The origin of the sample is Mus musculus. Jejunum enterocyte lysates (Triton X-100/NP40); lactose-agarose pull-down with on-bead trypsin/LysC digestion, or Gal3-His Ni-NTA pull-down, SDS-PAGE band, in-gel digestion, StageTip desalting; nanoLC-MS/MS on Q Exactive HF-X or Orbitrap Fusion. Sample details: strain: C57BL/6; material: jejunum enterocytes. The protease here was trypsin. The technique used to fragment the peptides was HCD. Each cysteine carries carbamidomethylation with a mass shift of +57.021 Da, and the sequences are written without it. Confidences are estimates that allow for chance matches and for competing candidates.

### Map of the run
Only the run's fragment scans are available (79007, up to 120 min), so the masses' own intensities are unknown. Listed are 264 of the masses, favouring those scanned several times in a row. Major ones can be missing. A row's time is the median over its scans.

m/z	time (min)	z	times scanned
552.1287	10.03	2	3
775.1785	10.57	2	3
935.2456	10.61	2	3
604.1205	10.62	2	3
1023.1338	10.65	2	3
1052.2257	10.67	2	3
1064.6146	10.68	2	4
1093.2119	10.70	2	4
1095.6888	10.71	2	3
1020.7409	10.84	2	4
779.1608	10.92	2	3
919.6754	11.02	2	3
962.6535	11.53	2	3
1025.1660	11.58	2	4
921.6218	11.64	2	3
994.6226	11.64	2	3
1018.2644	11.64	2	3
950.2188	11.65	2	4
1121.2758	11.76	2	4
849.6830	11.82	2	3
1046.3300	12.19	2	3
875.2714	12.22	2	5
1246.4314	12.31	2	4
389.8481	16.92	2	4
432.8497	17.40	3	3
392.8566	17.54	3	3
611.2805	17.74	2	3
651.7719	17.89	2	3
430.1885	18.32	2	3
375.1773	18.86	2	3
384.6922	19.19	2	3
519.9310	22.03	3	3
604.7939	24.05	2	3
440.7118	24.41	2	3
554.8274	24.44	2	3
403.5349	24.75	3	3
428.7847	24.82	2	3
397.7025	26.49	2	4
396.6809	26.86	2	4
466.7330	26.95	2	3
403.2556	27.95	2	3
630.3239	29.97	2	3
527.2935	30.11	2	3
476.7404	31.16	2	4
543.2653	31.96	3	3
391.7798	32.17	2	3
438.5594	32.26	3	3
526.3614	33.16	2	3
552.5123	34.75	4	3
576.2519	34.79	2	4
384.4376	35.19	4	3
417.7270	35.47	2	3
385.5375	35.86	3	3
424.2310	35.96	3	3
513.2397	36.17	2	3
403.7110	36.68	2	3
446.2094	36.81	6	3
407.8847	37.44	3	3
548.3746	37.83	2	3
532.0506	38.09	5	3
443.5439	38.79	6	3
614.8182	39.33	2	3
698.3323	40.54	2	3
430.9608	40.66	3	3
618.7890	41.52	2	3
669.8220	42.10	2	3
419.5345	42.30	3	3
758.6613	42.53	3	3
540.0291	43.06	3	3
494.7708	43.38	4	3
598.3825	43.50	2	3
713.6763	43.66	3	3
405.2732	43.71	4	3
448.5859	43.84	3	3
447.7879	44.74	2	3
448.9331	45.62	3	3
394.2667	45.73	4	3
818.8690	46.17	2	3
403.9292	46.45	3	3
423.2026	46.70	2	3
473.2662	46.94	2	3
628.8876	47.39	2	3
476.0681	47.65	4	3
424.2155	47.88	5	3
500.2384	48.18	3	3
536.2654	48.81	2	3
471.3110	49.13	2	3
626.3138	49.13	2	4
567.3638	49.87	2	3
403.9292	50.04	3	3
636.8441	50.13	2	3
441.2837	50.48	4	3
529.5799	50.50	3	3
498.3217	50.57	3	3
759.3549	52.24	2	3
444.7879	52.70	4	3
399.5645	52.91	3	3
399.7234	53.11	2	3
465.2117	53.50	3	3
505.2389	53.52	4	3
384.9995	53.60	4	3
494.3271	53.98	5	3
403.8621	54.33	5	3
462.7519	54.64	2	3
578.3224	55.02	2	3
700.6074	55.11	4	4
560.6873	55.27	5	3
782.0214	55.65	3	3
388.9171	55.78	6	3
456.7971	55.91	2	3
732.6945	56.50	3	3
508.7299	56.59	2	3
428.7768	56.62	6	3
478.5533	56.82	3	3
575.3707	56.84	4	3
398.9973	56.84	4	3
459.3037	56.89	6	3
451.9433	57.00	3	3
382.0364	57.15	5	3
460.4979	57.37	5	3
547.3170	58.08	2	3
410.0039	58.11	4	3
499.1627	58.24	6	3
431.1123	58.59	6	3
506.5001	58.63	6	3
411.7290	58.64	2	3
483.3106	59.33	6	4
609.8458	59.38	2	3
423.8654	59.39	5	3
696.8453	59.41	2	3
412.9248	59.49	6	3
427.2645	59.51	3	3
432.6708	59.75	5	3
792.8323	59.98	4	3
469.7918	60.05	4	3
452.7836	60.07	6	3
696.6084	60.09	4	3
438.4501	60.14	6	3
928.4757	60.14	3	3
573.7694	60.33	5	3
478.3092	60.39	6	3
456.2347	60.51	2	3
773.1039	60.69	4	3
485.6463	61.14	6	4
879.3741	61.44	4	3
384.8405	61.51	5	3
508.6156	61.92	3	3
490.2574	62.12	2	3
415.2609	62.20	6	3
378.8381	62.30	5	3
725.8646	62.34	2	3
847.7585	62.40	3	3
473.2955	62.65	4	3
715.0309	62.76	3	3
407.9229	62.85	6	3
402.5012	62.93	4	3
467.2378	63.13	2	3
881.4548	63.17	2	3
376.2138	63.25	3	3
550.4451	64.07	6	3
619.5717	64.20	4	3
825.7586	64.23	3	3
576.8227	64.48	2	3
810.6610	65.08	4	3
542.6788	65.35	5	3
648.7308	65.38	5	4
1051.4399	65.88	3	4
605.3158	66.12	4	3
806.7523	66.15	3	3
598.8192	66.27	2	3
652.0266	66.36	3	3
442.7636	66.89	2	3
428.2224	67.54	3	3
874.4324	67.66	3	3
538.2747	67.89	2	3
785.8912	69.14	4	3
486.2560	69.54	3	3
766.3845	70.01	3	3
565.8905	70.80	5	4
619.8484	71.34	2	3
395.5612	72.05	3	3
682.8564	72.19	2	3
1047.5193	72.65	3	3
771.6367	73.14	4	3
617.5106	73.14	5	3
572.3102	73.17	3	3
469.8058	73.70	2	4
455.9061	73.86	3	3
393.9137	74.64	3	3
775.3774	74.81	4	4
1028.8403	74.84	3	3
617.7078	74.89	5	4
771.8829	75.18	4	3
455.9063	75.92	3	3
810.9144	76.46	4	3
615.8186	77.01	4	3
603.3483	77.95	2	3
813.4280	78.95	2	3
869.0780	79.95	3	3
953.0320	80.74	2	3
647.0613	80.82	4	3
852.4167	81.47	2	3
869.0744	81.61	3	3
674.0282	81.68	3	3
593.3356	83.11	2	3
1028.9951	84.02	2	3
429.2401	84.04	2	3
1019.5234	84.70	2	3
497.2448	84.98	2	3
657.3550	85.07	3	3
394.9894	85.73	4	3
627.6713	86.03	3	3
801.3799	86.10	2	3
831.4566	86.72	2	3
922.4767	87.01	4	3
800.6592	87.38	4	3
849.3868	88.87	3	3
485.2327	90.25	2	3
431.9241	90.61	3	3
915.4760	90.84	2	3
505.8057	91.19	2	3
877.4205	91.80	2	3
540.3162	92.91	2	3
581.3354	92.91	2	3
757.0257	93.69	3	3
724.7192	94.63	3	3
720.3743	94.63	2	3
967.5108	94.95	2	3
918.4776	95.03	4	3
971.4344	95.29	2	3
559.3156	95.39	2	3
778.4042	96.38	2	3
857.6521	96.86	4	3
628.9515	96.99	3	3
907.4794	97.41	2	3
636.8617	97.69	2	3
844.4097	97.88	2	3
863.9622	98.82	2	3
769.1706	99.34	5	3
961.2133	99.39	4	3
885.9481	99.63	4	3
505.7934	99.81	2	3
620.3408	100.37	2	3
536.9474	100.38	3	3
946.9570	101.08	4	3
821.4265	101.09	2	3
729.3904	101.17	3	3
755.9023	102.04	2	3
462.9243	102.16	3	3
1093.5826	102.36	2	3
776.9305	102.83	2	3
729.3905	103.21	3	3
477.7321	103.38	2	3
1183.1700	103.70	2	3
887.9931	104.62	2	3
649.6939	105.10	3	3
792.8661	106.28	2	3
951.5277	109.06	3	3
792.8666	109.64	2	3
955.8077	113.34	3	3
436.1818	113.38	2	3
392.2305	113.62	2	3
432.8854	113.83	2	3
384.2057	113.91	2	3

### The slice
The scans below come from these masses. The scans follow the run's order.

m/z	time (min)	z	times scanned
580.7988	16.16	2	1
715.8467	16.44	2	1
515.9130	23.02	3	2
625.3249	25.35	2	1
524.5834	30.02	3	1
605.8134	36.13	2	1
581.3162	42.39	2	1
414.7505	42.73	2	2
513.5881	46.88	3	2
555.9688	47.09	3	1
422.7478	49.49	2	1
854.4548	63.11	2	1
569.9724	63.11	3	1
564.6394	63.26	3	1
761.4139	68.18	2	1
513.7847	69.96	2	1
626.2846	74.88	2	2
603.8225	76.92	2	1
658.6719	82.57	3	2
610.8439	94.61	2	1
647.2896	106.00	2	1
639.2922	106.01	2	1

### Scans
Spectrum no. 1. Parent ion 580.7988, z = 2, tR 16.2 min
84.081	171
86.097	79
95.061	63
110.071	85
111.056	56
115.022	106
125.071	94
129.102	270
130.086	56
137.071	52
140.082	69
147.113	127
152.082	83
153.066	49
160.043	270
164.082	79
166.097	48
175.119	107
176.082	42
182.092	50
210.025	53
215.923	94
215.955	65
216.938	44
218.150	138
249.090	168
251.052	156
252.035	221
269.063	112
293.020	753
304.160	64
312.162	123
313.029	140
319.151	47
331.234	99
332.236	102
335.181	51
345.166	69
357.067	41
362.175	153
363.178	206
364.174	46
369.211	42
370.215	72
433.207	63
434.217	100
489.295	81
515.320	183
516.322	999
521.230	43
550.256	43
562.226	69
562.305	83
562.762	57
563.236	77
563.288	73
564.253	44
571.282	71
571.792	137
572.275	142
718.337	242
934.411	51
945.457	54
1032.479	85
Top hit: KSVQPTSEER
Posterior probability: 90%
Runners-up: none in contention
Labelled peaks:
mz,ion
84.081,Imm-K-NH3
175.119,y1
304.160,y2
433.207,y3
571.792,prec-H2O 2+
572.275,prec-NH3 2+
718.337,y6
945.457,y8
1032.479,y9

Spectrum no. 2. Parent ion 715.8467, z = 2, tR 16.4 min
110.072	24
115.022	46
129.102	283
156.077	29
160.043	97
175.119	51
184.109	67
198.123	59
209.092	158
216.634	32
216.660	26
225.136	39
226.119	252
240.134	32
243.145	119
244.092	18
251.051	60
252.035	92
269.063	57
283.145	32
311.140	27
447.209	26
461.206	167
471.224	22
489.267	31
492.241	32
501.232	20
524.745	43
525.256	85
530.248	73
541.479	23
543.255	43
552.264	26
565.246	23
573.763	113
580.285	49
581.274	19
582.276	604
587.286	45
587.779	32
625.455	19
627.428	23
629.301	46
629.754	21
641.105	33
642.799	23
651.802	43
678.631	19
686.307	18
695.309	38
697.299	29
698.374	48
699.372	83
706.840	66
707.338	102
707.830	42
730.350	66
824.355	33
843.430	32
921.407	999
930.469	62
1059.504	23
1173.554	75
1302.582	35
Top hit: KENESLTHSTER
Posterior probability: 99%
Runners-up: none in contention
Labelled peaks:
mz,ion
110.072,Imm-H
175.119,y1
240.134,b2-H2O
492.241,y4
501.232,b4
530.248,y9 2+
587.286,y10 2+
629.301,y5
642.799,y11-H2O 2+
651.802,y11 2+
706.840,prec-H2O 2+
707.338,prec-NH3 2+
730.350,y6
843.430,y7
930.469,y8
1059.504,y9
1173.554,y10
1302.582,y11

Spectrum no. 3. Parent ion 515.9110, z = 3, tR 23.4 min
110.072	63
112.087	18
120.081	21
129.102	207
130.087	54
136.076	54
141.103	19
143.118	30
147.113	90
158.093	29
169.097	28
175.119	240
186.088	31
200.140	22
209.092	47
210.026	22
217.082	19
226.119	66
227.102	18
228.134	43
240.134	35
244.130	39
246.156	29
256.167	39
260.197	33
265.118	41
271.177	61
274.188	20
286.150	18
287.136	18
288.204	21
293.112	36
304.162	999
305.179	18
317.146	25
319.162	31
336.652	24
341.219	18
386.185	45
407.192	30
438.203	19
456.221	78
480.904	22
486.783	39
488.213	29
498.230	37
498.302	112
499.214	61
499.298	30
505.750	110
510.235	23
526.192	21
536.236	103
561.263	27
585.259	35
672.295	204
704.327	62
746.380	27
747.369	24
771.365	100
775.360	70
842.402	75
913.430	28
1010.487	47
Top hit: DKYEPAAVSEHGDK
Posterior probability: 99%
Runners-up: none in contention
Labelled peaks:
mz,ion
110.072,Imm-H
129.102,y1-H2O
130.087,y1-NH3
136.076,Imm-Y
147.113,y1
226.119,b2-H2O
227.102,b2-NH3
240.134,int PAA
244.130,b2
317.146,b5 2+
319.162,y3
336.652,y6 2+
386.185,y7 2+
407.192,b3
456.221,y4
505.750,y10 2+
510.235,prec-NH3 3+
536.236,b4
561.263,y11-H2O 2+
585.259,y5
672.295,y6
704.327,b6
747.369,a7
771.365,y7
775.360,b7
842.402,y8
913.430,y9
1010.487,y10

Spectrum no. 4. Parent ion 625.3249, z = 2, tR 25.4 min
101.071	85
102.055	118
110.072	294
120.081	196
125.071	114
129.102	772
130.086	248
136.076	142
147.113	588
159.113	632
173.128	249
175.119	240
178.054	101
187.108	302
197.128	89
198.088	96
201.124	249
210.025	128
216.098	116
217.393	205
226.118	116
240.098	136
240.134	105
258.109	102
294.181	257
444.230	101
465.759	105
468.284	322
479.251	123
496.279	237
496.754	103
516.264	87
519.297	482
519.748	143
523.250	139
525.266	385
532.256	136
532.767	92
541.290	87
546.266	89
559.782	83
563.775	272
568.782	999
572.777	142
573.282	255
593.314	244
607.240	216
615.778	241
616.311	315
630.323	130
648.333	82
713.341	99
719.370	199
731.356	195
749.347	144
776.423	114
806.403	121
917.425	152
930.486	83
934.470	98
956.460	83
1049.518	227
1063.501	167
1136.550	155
Top hit: ISGSEKEPQFK
Posterior probability: 99%
Runners-up: none in contention
Labelled peaks:
mz,ion
101.071,Imm-Q
102.055,Imm-E
120.081,Imm-F
129.102,y1-H2O
130.086,y1-NH3
147.113,y1
173.128,a2
201.124,b2
226.118,int PQ
240.134,b3-H2O
294.181,y2
444.230,y7-H2O 2+
496.754,y8 2+
516.264,y9-H2O 2+
519.297,y4
525.266,y9 2+
559.782,y10-H2O 2+
568.782,y10 2+
616.311,prec-H2O 2+
630.323,y5-H2O
648.333,y5
713.341,b7-H2O
731.356,b7
776.423,y6
956.460,b9
1049.518,y9
1136.550,y10

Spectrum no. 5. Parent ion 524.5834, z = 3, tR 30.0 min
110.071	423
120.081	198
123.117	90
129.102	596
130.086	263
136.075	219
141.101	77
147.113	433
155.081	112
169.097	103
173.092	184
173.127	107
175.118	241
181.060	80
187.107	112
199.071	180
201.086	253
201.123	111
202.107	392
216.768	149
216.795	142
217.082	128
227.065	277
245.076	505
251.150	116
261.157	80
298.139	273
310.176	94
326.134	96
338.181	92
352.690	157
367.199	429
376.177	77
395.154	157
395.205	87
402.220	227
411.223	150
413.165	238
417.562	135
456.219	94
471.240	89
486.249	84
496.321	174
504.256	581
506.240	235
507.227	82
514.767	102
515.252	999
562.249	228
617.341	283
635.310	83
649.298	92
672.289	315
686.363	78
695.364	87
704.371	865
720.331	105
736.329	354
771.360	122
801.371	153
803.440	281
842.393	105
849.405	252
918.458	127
Top hit: [Delta:H(2)C(2)]-DKYEPAAVSEHGDK
Posterior probability: 30%
Runners-up: none in contention
Labelled peaks:
mz,ion
110.071,Imm-H
129.102,y1-H2O
130.086,y1-NH3
136.075,Imm-Y
147.113,y1
456.219,y4
562.249,b4
672.289,y6
771.360,y7
801.371,b7
842.393,y8

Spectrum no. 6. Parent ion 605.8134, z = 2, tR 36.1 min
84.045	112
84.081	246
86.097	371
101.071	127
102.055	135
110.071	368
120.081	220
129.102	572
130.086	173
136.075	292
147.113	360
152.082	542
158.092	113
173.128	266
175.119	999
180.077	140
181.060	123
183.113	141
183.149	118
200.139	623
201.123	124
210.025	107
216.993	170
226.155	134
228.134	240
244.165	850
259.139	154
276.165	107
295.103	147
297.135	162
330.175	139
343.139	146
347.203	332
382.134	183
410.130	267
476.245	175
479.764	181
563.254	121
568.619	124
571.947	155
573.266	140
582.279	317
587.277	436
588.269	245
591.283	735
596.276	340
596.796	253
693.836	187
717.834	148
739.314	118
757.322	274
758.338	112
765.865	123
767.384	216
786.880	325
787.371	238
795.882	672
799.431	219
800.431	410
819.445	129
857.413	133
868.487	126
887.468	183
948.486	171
Top hit: [Acetyl]-HYQTGQPLPK
Posterior probability: 80%
Runners-up: none in contention
Labelled peaks:
mz,ion
84.045,Imm-Q-NH3
84.081,Imm-K-NH3
86.097,Imm-L/I
101.071,Imm-Q
110.071,Imm-H
129.102,y1-H2O
130.086,y1-NH3
136.075,Imm-Y
147.113,y1
152.082,a1
180.077,b1
226.155,y2-H2O
244.165,y2
343.139,b2
739.314,b6-H2O
757.322,b6
868.487,y8

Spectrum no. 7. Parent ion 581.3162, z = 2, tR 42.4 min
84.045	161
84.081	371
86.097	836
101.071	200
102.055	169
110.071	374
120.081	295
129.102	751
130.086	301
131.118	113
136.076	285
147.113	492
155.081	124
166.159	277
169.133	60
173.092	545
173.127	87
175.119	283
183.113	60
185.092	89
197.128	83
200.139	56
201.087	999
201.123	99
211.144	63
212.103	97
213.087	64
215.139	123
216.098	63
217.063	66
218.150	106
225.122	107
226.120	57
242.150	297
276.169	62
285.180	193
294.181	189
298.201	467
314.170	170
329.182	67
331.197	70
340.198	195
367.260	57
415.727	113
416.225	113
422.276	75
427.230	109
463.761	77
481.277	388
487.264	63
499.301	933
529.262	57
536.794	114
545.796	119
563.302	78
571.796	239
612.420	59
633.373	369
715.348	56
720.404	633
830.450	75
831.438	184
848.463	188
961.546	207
Top hit: AELQSPNKFK
Posterior probability: 99%
Runners-up: none in contention
Labelled peaks:
mz,ion
84.045,Imm-E-H2O
84.081,Imm-K-NH3
86.097,Imm-L/I
101.071,Imm-Q
102.055,Imm-E
120.081,Imm-F
129.102,y1-H2O
130.086,y1-NH3
147.113,y1
173.092,a2
185.092,int SP
201.087,b2
212.103,int PN
216.098,int QS
242.150,int LQ
276.169,y2-H2O
294.181,y2
314.170,b3
329.182,int LQS
340.198,int PNK
415.727,y7-H2O 2+
416.225,y7-NH3 2+
422.276,y3
427.230,int SPNK
481.277,y8 2+
487.264,int PNKF
529.262,b5
536.794,y9-H2O 2+
545.796,y9 2+
633.373,y5
720.404,y6
830.450,y7-H2O
831.438,y7-NH3
848.463,y7
961.546,y8

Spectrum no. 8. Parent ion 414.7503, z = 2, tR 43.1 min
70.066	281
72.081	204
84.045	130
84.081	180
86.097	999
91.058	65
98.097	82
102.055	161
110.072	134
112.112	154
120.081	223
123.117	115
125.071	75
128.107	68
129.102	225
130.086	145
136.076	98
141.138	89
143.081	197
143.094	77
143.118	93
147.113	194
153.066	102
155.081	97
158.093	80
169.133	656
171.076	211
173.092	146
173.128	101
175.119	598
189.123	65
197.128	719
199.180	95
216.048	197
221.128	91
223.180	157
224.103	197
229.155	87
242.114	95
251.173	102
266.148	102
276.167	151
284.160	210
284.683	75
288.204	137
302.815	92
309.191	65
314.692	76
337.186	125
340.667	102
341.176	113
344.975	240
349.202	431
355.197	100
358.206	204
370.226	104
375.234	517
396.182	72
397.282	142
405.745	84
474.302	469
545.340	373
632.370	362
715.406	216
Top hit: [Delta:H(2)C(2)]-LGSAVVTR
Posterior probability: 70%
Runners-up: none in contention
Labelled peaks:
mz,ion
72.081,Imm-V
86.097,Imm-L/I
112.112,a1
158.093,y1-NH3
169.133,a2
175.119,y1
197.128,b2
266.148,b3-H2O
276.167,y2
284.160,b3
337.186,b4-H2O
355.197,b4
358.206,y3-NH3
375.234,y3
405.745,prec-H2O 2+
474.302,y4
545.340,y5
632.370,y6

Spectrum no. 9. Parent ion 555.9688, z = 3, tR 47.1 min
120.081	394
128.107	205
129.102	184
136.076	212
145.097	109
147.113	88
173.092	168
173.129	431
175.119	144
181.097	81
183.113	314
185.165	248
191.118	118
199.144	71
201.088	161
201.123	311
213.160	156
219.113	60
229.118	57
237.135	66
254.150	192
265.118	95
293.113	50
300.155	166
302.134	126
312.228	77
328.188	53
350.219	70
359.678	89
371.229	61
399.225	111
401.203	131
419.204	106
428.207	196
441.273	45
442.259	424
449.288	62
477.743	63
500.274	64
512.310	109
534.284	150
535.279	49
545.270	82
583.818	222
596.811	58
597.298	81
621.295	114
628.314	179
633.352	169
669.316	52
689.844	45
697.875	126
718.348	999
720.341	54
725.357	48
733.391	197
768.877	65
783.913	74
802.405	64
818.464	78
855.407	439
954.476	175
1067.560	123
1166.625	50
Top hit: VTAEVVLVHPGGGSTSR
Posterior probability: 99%
Runners-up: none in contention
Labelled peaks:
mz,ion
145.097,int TA-CO
173.092,int TA
173.129,a2
175.119,y1
183.113,b2-H2O
185.165,int VL-CO
199.144,int VV
201.088,int AE
201.123,b2
213.160,int VL
229.118,int EV
237.135,int VH
254.150,b3-H2O
300.155,int AEV
302.134,int TAE
312.228,int VVL
328.188,int EVV
350.219,int LVH
359.678,y8 2+
399.225,int AEVV
401.203,b4
419.204,y9-H2O 2+
428.207,y9 2+
441.273,int EVVL
449.288,int VLVH
477.743,y10 2+
500.274,b5
534.284,y11 2+
583.818,y12 2+
621.295,y7
633.352,y13 2+
697.875,y14 2+
718.348,y8
733.391,y15 2+
783.913,y16 2+
855.407,y9
954.476,y10
1067.560,y11
1166.625,y12

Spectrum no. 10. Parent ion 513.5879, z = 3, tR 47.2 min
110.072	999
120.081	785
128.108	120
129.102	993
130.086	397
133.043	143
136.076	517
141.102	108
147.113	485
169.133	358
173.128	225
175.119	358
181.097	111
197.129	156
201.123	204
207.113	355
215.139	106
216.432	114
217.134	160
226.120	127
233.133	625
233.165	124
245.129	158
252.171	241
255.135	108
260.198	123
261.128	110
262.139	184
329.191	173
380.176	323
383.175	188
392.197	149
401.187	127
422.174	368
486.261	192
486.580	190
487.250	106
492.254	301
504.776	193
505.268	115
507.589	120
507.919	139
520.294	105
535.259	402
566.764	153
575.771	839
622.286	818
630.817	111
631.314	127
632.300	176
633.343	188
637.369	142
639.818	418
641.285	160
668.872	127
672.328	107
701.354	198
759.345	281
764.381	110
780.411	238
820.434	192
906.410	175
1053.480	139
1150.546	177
Top hit: M[Oxidation]IKPFFHSLCDK
Posterior probability: 99%
Runners-up: none in contention
Labelled peaks:
mz,ion
110.072,Imm-H
120.081,Imm-F
129.102,y1-H2O
130.086,y1-NH3
133.043,Imm-C(cam)
147.113,y1
173.128,int SL-CO
197.129,b2-CH4SO
201.123,int SL
217.134,int PF-CO
233.133,a2
245.129,int PF
261.128,b2
262.139,y2
380.176,y6 2+
392.197,int PFF
422.174,y3
492.254,prec-CH4SO 3+
507.589,prec-H2O 3+
507.919,prec-H2O 3+ 13C
520.294,int KPFF
535.259,y4
566.764,y9-H2O 2+
575.771,y9 2+
622.286,y5
630.817,y10-H2O 2+
631.314,y10-H2O 2+ 13C
633.343,b5
639.818,y10 2+
759.345,y6
780.411,b6
906.410,y7
1053.480,y8
1150.546,y9

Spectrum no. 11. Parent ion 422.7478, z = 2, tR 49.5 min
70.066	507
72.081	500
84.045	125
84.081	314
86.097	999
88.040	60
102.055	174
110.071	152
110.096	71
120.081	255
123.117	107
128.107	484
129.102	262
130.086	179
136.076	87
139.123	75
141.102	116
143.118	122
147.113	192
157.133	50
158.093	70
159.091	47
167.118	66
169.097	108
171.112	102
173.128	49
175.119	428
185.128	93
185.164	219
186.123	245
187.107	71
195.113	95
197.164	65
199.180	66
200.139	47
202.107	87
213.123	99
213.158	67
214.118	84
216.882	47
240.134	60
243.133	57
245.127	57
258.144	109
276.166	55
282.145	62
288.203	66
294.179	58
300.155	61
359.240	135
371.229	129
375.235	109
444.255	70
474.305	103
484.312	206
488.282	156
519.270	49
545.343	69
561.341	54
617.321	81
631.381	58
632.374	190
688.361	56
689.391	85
Top hit: [Acetyl]-LGSAVVTR
Posterior probability: 85%
Runners-up: none in contention
Labelled peaks:
mz,ion
72.081,Imm-V
86.097,Imm-L/I
128.107,a1
158.093,y1-NH3
175.119,y1
185.128,a2
195.113,b2-H2O
213.123,b2
240.134,int SAV-H2O
258.144,int SAV
276.166,y2
282.145,b3-H2O
300.155,b3
371.229,int AVVT
375.235,y3
474.305,y4
545.343,y5
632.374,y6
689.391,y7

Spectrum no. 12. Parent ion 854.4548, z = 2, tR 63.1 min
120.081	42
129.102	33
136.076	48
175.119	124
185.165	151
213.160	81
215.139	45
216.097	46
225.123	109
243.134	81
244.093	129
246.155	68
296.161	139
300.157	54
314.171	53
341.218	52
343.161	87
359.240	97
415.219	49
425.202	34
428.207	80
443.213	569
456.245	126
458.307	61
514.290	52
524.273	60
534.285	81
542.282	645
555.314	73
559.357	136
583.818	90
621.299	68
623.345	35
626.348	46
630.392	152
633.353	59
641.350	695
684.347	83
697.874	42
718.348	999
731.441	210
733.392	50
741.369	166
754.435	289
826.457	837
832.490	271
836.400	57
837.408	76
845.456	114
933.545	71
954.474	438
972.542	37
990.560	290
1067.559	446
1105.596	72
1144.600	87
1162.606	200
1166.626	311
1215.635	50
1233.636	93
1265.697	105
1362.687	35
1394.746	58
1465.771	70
Compared with scan 9, this peptide measures about 42.01 Da heavier. Recurring here: that scan's y10, y11, y11 2+, y12, y12 2+, y13 2+, y14 2+ and y15 2+. Shifted by that mass: scan 9's b2 to 243.134, b4 to 443.213, b5 to 542.282.
Top hit: [Acetyl]-VTAEVVLVHPGGGSTSR
Posterior probability: 80%
Runners-up: none in contention
Labelled peaks:
mz,ion
175.119,y1
185.165,int VL-CO
213.160,int VL
215.139,a2
225.123,b2-H2O
243.134,b2
296.161,b3-H2O
300.157,int AEV
314.171,b3
415.219,a4
425.202,b4-H2O
428.207,y9 2+
443.213,b4
514.290,a5
524.273,b5-H2O
534.285,y11 2+
542.282,b5
583.818,y12 2+
621.299,y7
623.345,b6-H2O
633.353,y13 2+
641.350,b6
697.874,y14 2+
718.348,y8
733.392,y15 2+
754.435,b7
845.456,prec-H2O 2+
954.474,y10
972.542,b9-H2O
990.560,b9
1067.559,y11
1166.626,y12
1265.697,y13
1394.746,y14
1465.771,y15

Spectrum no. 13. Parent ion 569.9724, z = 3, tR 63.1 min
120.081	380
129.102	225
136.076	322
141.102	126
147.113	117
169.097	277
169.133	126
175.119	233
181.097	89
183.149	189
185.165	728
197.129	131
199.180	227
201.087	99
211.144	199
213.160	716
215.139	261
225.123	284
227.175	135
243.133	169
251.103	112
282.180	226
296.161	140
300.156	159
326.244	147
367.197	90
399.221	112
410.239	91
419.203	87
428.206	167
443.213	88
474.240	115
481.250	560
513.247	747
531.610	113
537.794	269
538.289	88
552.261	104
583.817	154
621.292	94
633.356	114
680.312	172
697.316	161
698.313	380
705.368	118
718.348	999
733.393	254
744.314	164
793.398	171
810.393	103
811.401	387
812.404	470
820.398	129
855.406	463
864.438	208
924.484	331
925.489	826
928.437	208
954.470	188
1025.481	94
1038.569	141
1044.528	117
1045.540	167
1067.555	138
Relative to scan 9, the neutral mass is about 42.01 Da heavier. Shared peaks include that scan's y8, y9, y9 2+, y10, y11, y12 2+, y13 2+ and y15 2+. Shifted by that mass: scan 9's b2 to 243.133, b4 to 443.213.
Top hit: [Acetyl]-VTAEVVLVHPGGGSTSR
Posterior probability: 60%
Runners-up: none in contention
Labelled peaks:
mz,ion
175.119,y1
215.139,a2
225.123,b2-H2O
243.133,b2
296.161,b3-H2O
300.156,int AEV
399.221,int AEVV
419.203,y9-H2O 2+
428.206,y9 2+
443.213,b4
583.817,y12 2+
621.292,y7
633.356,y13 2+
718.348,y8
733.393,y15 2+
855.406,y9
954.470,y10
1067.555,y11

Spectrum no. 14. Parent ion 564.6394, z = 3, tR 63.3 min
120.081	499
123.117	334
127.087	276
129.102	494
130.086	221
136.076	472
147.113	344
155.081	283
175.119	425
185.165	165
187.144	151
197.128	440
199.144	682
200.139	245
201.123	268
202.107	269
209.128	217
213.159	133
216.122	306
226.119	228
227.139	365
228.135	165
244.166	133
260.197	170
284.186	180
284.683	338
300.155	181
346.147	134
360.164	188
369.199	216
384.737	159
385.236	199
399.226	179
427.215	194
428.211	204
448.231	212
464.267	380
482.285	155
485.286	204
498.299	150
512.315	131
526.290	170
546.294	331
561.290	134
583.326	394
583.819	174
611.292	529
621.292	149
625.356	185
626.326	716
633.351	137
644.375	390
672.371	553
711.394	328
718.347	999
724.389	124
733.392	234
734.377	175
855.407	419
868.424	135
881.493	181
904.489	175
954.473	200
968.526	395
Relative to scan 9, this peptide measures about 26.01 Da heavier. Shared peaks include scan 9's y7, y8, y9, y9 2+, y10, y12 2+, y13 2+ and y15 2+. Shifted by that mass: that scan's b2 to 227.139, b4 to 427.215, b5 to 526.290.
Top hit: [Delta:H(2)C(2)]-VTAEVVLVHPGGGSTSR
Posterior probability: 70%
Runners-up: none in contention
Labelled peaks:
mz,ion
175.119,y1
199.144,a2
209.128,b2-H2O
227.139,b2
300.155,int AEV
399.226,a4
427.215,b4
428.211,y9 2+
526.290,b5
583.819,y12 2+
621.292,y7
625.356,b6
633.351,y13 2+
718.347,y8
724.389,y15-H2O 2+
733.392,y15 2+
855.407,y9
954.473,y10

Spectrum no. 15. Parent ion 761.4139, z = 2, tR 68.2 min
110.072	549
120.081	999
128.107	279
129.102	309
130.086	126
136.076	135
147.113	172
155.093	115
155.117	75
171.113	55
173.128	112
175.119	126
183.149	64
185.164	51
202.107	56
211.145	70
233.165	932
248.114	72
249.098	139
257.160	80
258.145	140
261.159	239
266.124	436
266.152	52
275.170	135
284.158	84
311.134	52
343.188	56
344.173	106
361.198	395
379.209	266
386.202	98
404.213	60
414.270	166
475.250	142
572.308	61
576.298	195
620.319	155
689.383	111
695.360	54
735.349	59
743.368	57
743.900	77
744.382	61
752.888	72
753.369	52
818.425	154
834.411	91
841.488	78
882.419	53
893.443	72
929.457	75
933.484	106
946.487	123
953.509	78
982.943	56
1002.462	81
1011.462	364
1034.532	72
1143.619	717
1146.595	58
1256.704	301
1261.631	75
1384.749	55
Top hit: HQLPLVVDAICTR
Posterior probability: 99%
Runners-up: none in contention
Labelled peaks:
mz,ion
110.072,Imm-H
175.119,y1
248.114,b2-H2O
249.098,b2-NH3
266.124,b2
361.198,b3-H2O
379.209,b3
572.308,y10 2+
620.319,y5
735.349,y6
834.411,y7
933.484,y8
1143.619,y10
1256.704,y11
1384.749,y12
Probable second peptide in the scan: FLGSDEEDKDSLQELTAEQK (3+, m/z 761.36): y1 147.113, b2 261.159, y2 275.170, y3 404.213, y4 475.250, y5 576.298, y6 689.383, y7 818.425, y8 946.487, y10 1146.595, y11 1261.631

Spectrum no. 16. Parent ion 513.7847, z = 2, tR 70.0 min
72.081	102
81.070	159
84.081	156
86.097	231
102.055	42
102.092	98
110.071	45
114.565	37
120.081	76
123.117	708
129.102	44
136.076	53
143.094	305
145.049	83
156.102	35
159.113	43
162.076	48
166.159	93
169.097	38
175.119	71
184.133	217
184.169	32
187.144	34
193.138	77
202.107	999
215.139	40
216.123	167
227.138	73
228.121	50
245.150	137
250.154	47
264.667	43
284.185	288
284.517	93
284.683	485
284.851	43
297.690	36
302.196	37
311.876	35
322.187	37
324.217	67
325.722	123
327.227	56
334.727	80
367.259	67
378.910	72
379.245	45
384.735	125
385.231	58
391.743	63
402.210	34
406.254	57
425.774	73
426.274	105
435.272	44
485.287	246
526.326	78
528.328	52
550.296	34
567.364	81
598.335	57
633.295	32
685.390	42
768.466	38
Top hit: VSEILYFR
Posterior probability: 90%
Runners-up: none in contention
Labelled peaks:
mz,ion
72.081,Imm-V
86.097,Imm-L/I
102.055,Imm-E
120.081,Imm-F
136.076,Imm-Y
159.113,a2
169.097,b2-H2O
175.119,y1
322.187,y2
598.335,y4

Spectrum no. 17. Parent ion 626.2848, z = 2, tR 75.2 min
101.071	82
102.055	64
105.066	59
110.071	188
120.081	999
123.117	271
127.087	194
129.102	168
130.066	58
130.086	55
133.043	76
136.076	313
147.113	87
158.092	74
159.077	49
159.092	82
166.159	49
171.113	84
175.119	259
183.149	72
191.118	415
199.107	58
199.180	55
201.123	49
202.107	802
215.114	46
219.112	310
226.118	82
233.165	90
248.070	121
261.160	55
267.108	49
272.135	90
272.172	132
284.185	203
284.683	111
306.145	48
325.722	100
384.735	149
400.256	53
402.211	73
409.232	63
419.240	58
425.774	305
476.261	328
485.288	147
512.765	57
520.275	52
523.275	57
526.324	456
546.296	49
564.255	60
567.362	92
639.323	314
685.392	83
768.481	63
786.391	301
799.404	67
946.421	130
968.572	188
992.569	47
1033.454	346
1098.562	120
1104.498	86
Top hit: FASCFYGPFR
Posterior probability: 99%
Runners-up: none in contention
Labelled peaks:
mz,ion
120.081,Imm-F
133.043,Imm-C(cam)
136.076,Imm-Y
158.092,y1-NH3
159.077,int AS
175.119,y1
191.118,a2
219.112,b2
248.070,int SC
306.145,b3
402.211,y3-NH3
419.240,y3
476.261,y4
639.323,y5
786.391,y6
946.421,y7
1033.454,y8
1104.498,y9

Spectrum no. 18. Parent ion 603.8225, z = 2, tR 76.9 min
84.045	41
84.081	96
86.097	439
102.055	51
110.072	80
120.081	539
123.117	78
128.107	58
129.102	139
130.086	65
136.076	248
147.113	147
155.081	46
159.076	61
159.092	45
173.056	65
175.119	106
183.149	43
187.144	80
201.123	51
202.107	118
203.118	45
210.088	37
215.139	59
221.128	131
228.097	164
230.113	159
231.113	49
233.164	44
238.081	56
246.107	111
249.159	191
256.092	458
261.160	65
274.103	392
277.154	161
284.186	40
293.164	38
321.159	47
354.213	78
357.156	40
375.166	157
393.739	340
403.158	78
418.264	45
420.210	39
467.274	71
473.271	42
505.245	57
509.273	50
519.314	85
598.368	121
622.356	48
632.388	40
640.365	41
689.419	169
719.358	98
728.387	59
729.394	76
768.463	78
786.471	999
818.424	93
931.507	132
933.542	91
Top hit: DGTFPGLTGTLK
Posterior probability: 99%
Runners-up: none in contention
Labelled peaks:
mz,ion
84.081,Imm-K-NH3
86.097,Imm-L/I
120.081,Imm-F
129.102,y1-H2O
130.086,y1-NH3
147.113,y1
155.081,int PG
159.076,int GT
173.056,b2
187.144,int LT-CO
215.139,int LT
246.107,a3
256.092,b3-H2O
274.103,b3
393.739,y8 2+
403.158,b4-H2O
418.264,y4
467.274,y9 2+
519.314,y5
689.419,y7
768.463,y8-H2O
786.471,y8
933.542,y9

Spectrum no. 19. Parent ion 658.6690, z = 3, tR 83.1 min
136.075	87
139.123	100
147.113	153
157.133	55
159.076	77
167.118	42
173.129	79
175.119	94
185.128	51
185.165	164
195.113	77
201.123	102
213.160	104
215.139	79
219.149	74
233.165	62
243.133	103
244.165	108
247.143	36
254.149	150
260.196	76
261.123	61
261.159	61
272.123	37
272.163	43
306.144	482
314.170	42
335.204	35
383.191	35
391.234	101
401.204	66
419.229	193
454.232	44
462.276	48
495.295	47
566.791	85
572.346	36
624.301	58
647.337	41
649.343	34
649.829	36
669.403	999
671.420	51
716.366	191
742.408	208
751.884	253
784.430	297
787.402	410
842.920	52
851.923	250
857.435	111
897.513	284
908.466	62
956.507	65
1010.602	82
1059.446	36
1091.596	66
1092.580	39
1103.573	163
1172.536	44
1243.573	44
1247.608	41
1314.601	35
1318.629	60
Top hit: ASLEAAIADAEQRGEMAIK
Posterior probability: 99%
Runners-up: none in contention
Labelled peaks:
mz,ion
147.113,y1
159.076,b2
244.165,a3
254.149,b3-H2O
260.196,y2
272.123,int EAA
272.163,b3
314.170,int LEA
383.191,b4-H2O
401.204,b4
454.232,b5-H2O
462.276,y4
566.791,y10 2+
624.301,y11 2+
716.366,y13 2+
751.884,y14 2+
787.402,y15 2+
842.920,y16-H2O 2+
851.923,y16 2+
908.466,y17 2+
1247.608,y11
1318.629,y12

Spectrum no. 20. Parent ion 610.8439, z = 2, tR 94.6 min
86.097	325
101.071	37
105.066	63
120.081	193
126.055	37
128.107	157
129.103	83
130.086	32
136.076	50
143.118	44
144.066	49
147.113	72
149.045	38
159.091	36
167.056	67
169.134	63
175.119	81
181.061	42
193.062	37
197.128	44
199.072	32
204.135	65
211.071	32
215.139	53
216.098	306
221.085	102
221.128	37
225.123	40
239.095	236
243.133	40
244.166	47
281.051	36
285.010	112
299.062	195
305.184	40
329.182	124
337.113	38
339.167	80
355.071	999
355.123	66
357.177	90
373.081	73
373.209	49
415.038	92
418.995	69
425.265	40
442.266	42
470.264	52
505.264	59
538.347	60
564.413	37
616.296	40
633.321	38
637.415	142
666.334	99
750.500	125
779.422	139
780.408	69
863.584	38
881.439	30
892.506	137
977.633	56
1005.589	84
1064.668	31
Top hit: SQILISAWFR
Posterior probability: 99%
Runners-up: none in contention
Labelled peaks:
mz,ion
86.097,Imm-L/I
101.071,Imm-Q
120.081,Imm-F
159.091,Imm-W
175.119,y1
199.072,b2-NH3
216.098,b2
329.182,b3
442.266,b4
666.334,y5
779.422,y6
892.506,y7
1005.589,y8

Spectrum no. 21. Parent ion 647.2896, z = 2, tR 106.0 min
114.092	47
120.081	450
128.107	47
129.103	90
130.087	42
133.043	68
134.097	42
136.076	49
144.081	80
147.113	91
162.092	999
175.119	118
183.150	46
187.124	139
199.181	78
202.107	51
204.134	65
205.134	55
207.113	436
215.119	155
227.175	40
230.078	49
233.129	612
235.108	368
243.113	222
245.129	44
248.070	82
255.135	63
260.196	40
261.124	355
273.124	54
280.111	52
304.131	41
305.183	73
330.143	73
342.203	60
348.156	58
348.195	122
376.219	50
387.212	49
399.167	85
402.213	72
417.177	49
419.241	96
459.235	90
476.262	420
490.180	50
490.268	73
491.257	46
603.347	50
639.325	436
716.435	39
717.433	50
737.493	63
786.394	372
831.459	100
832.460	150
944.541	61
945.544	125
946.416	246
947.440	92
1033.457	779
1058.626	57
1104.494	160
Compared with scan 17, the neutral mass is about 42.01 Da heavier. Recurring here: that scan's y1, y3, y4, y5, y6, y7, y8 and y9. Moved by the same mass: scan 17's b2 to 261.124, b3 to 348.156.
Top hit: [Acetyl]-FASCFYGPFR
Posterior probability: 80%
Runners-up: none in contention
Labelled peaks:
mz,ion
120.081,Imm-F
133.043,Imm-C(cam)
136.076,Imm-Y
162.092,a1
175.119,y1
233.129,a2
243.113,b2-H2O
245.129,int PF
248.070,int SC
261.124,b2
330.143,b3-H2O
348.156,b3
402.213,y3-NH3
419.241,y3
459.235,y4-NH3
476.262,y4
490.180,b4-H2O
639.325,y5
786.394,y6
946.416,y7
1033.457,y8
1104.494,y9

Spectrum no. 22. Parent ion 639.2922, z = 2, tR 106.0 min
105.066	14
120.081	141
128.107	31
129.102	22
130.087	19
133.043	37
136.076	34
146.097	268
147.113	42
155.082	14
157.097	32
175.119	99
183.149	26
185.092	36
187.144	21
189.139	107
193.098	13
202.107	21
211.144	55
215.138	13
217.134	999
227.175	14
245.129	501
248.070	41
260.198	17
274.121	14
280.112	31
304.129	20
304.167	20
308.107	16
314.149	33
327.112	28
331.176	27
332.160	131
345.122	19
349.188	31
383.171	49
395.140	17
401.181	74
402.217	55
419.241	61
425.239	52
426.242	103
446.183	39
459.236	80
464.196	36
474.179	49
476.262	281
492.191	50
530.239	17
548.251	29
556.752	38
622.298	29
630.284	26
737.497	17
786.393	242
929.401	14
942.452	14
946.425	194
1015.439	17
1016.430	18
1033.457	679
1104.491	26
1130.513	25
Against scan 17, this peptide measures about 26.01 Da heavier. The peaks in common include scan 17's y1, y3, y4, y6, y7, y8 and y9. Moved by the same mass: scan 17's b2 to 245.129, b3 to 332.160.
Top hit: [Delta:H(2)C(2)]-FASCFYGPFR
Posterior probability: 85%
Runners-up: none in contention
Labelled peaks:
mz,ion
120.081,Imm-F
133.043,Imm-C(cam)
136.076,Imm-Y
146.097,a1
155.082,int GP
175.119,y1
217.134,a2
245.129,b2
248.070,int SC
280.112,int CF-CO
304.167,a3
308.107,int CF
314.149,b3-H2O
332.160,b3
395.140,int SCF
402.217,y3-NH3
419.241,y3
459.236,y4-NH3
464.196,a4
474.179,b4-H2O
476.262,y4
492.191,b4
622.298,y5-NH3
630.284,prec-H2O 2+
786.393,y6
929.401,y7-NH3
946.425,y7
1015.439,y8-H2O
1016.430,y8-NH3
1033.457,y8
1104.491,y9

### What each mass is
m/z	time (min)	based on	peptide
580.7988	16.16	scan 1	KSVQPTSEER
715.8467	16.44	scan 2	KENESLTHSTER
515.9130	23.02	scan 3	DKYEPAAVSEHGDK
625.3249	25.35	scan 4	ISGSEKEPQFK
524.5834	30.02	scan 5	[Delta:H(2)C(2)]-DKYEPAAVSEHGDK (only a guess)
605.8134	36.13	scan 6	[Acetyl]-HYQTGQPLPK (uncertain)
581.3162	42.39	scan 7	AELQSPNKFK
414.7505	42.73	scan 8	[Delta:H(2)C(2)]-LGSAVVTR (uncertain)
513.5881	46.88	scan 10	M[Oxidation]IKPFFHSLCDK
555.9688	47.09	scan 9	VTAEVVLVHPGGGSTSR
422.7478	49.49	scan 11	[Acetyl]-LGSAVVTR
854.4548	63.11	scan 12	[Acetyl]-VTAEVVLVHPGGGSTSR (uncertain)
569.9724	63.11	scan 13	[Acetyl]-VTAEVVLVHPGGGSTSR (uncertain)
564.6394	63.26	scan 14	[Delta:H(2)C(2)]-VTAEVVLVHPGGGSTSR (uncertain)
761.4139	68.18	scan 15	HQLPLVVDAICTR
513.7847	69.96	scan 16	VSEILYFR
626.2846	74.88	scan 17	FASCFYGPFR
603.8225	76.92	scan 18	DGTFPGLTGTLK
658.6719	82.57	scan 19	ASLEAAIADAEQRGEMAIK
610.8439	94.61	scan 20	SQILISAWFR
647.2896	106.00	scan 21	[Acetyl]-FASCFYGPFR (uncertain)
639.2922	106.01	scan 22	[Delta:H(2)C(2)]-FASCFYGPFR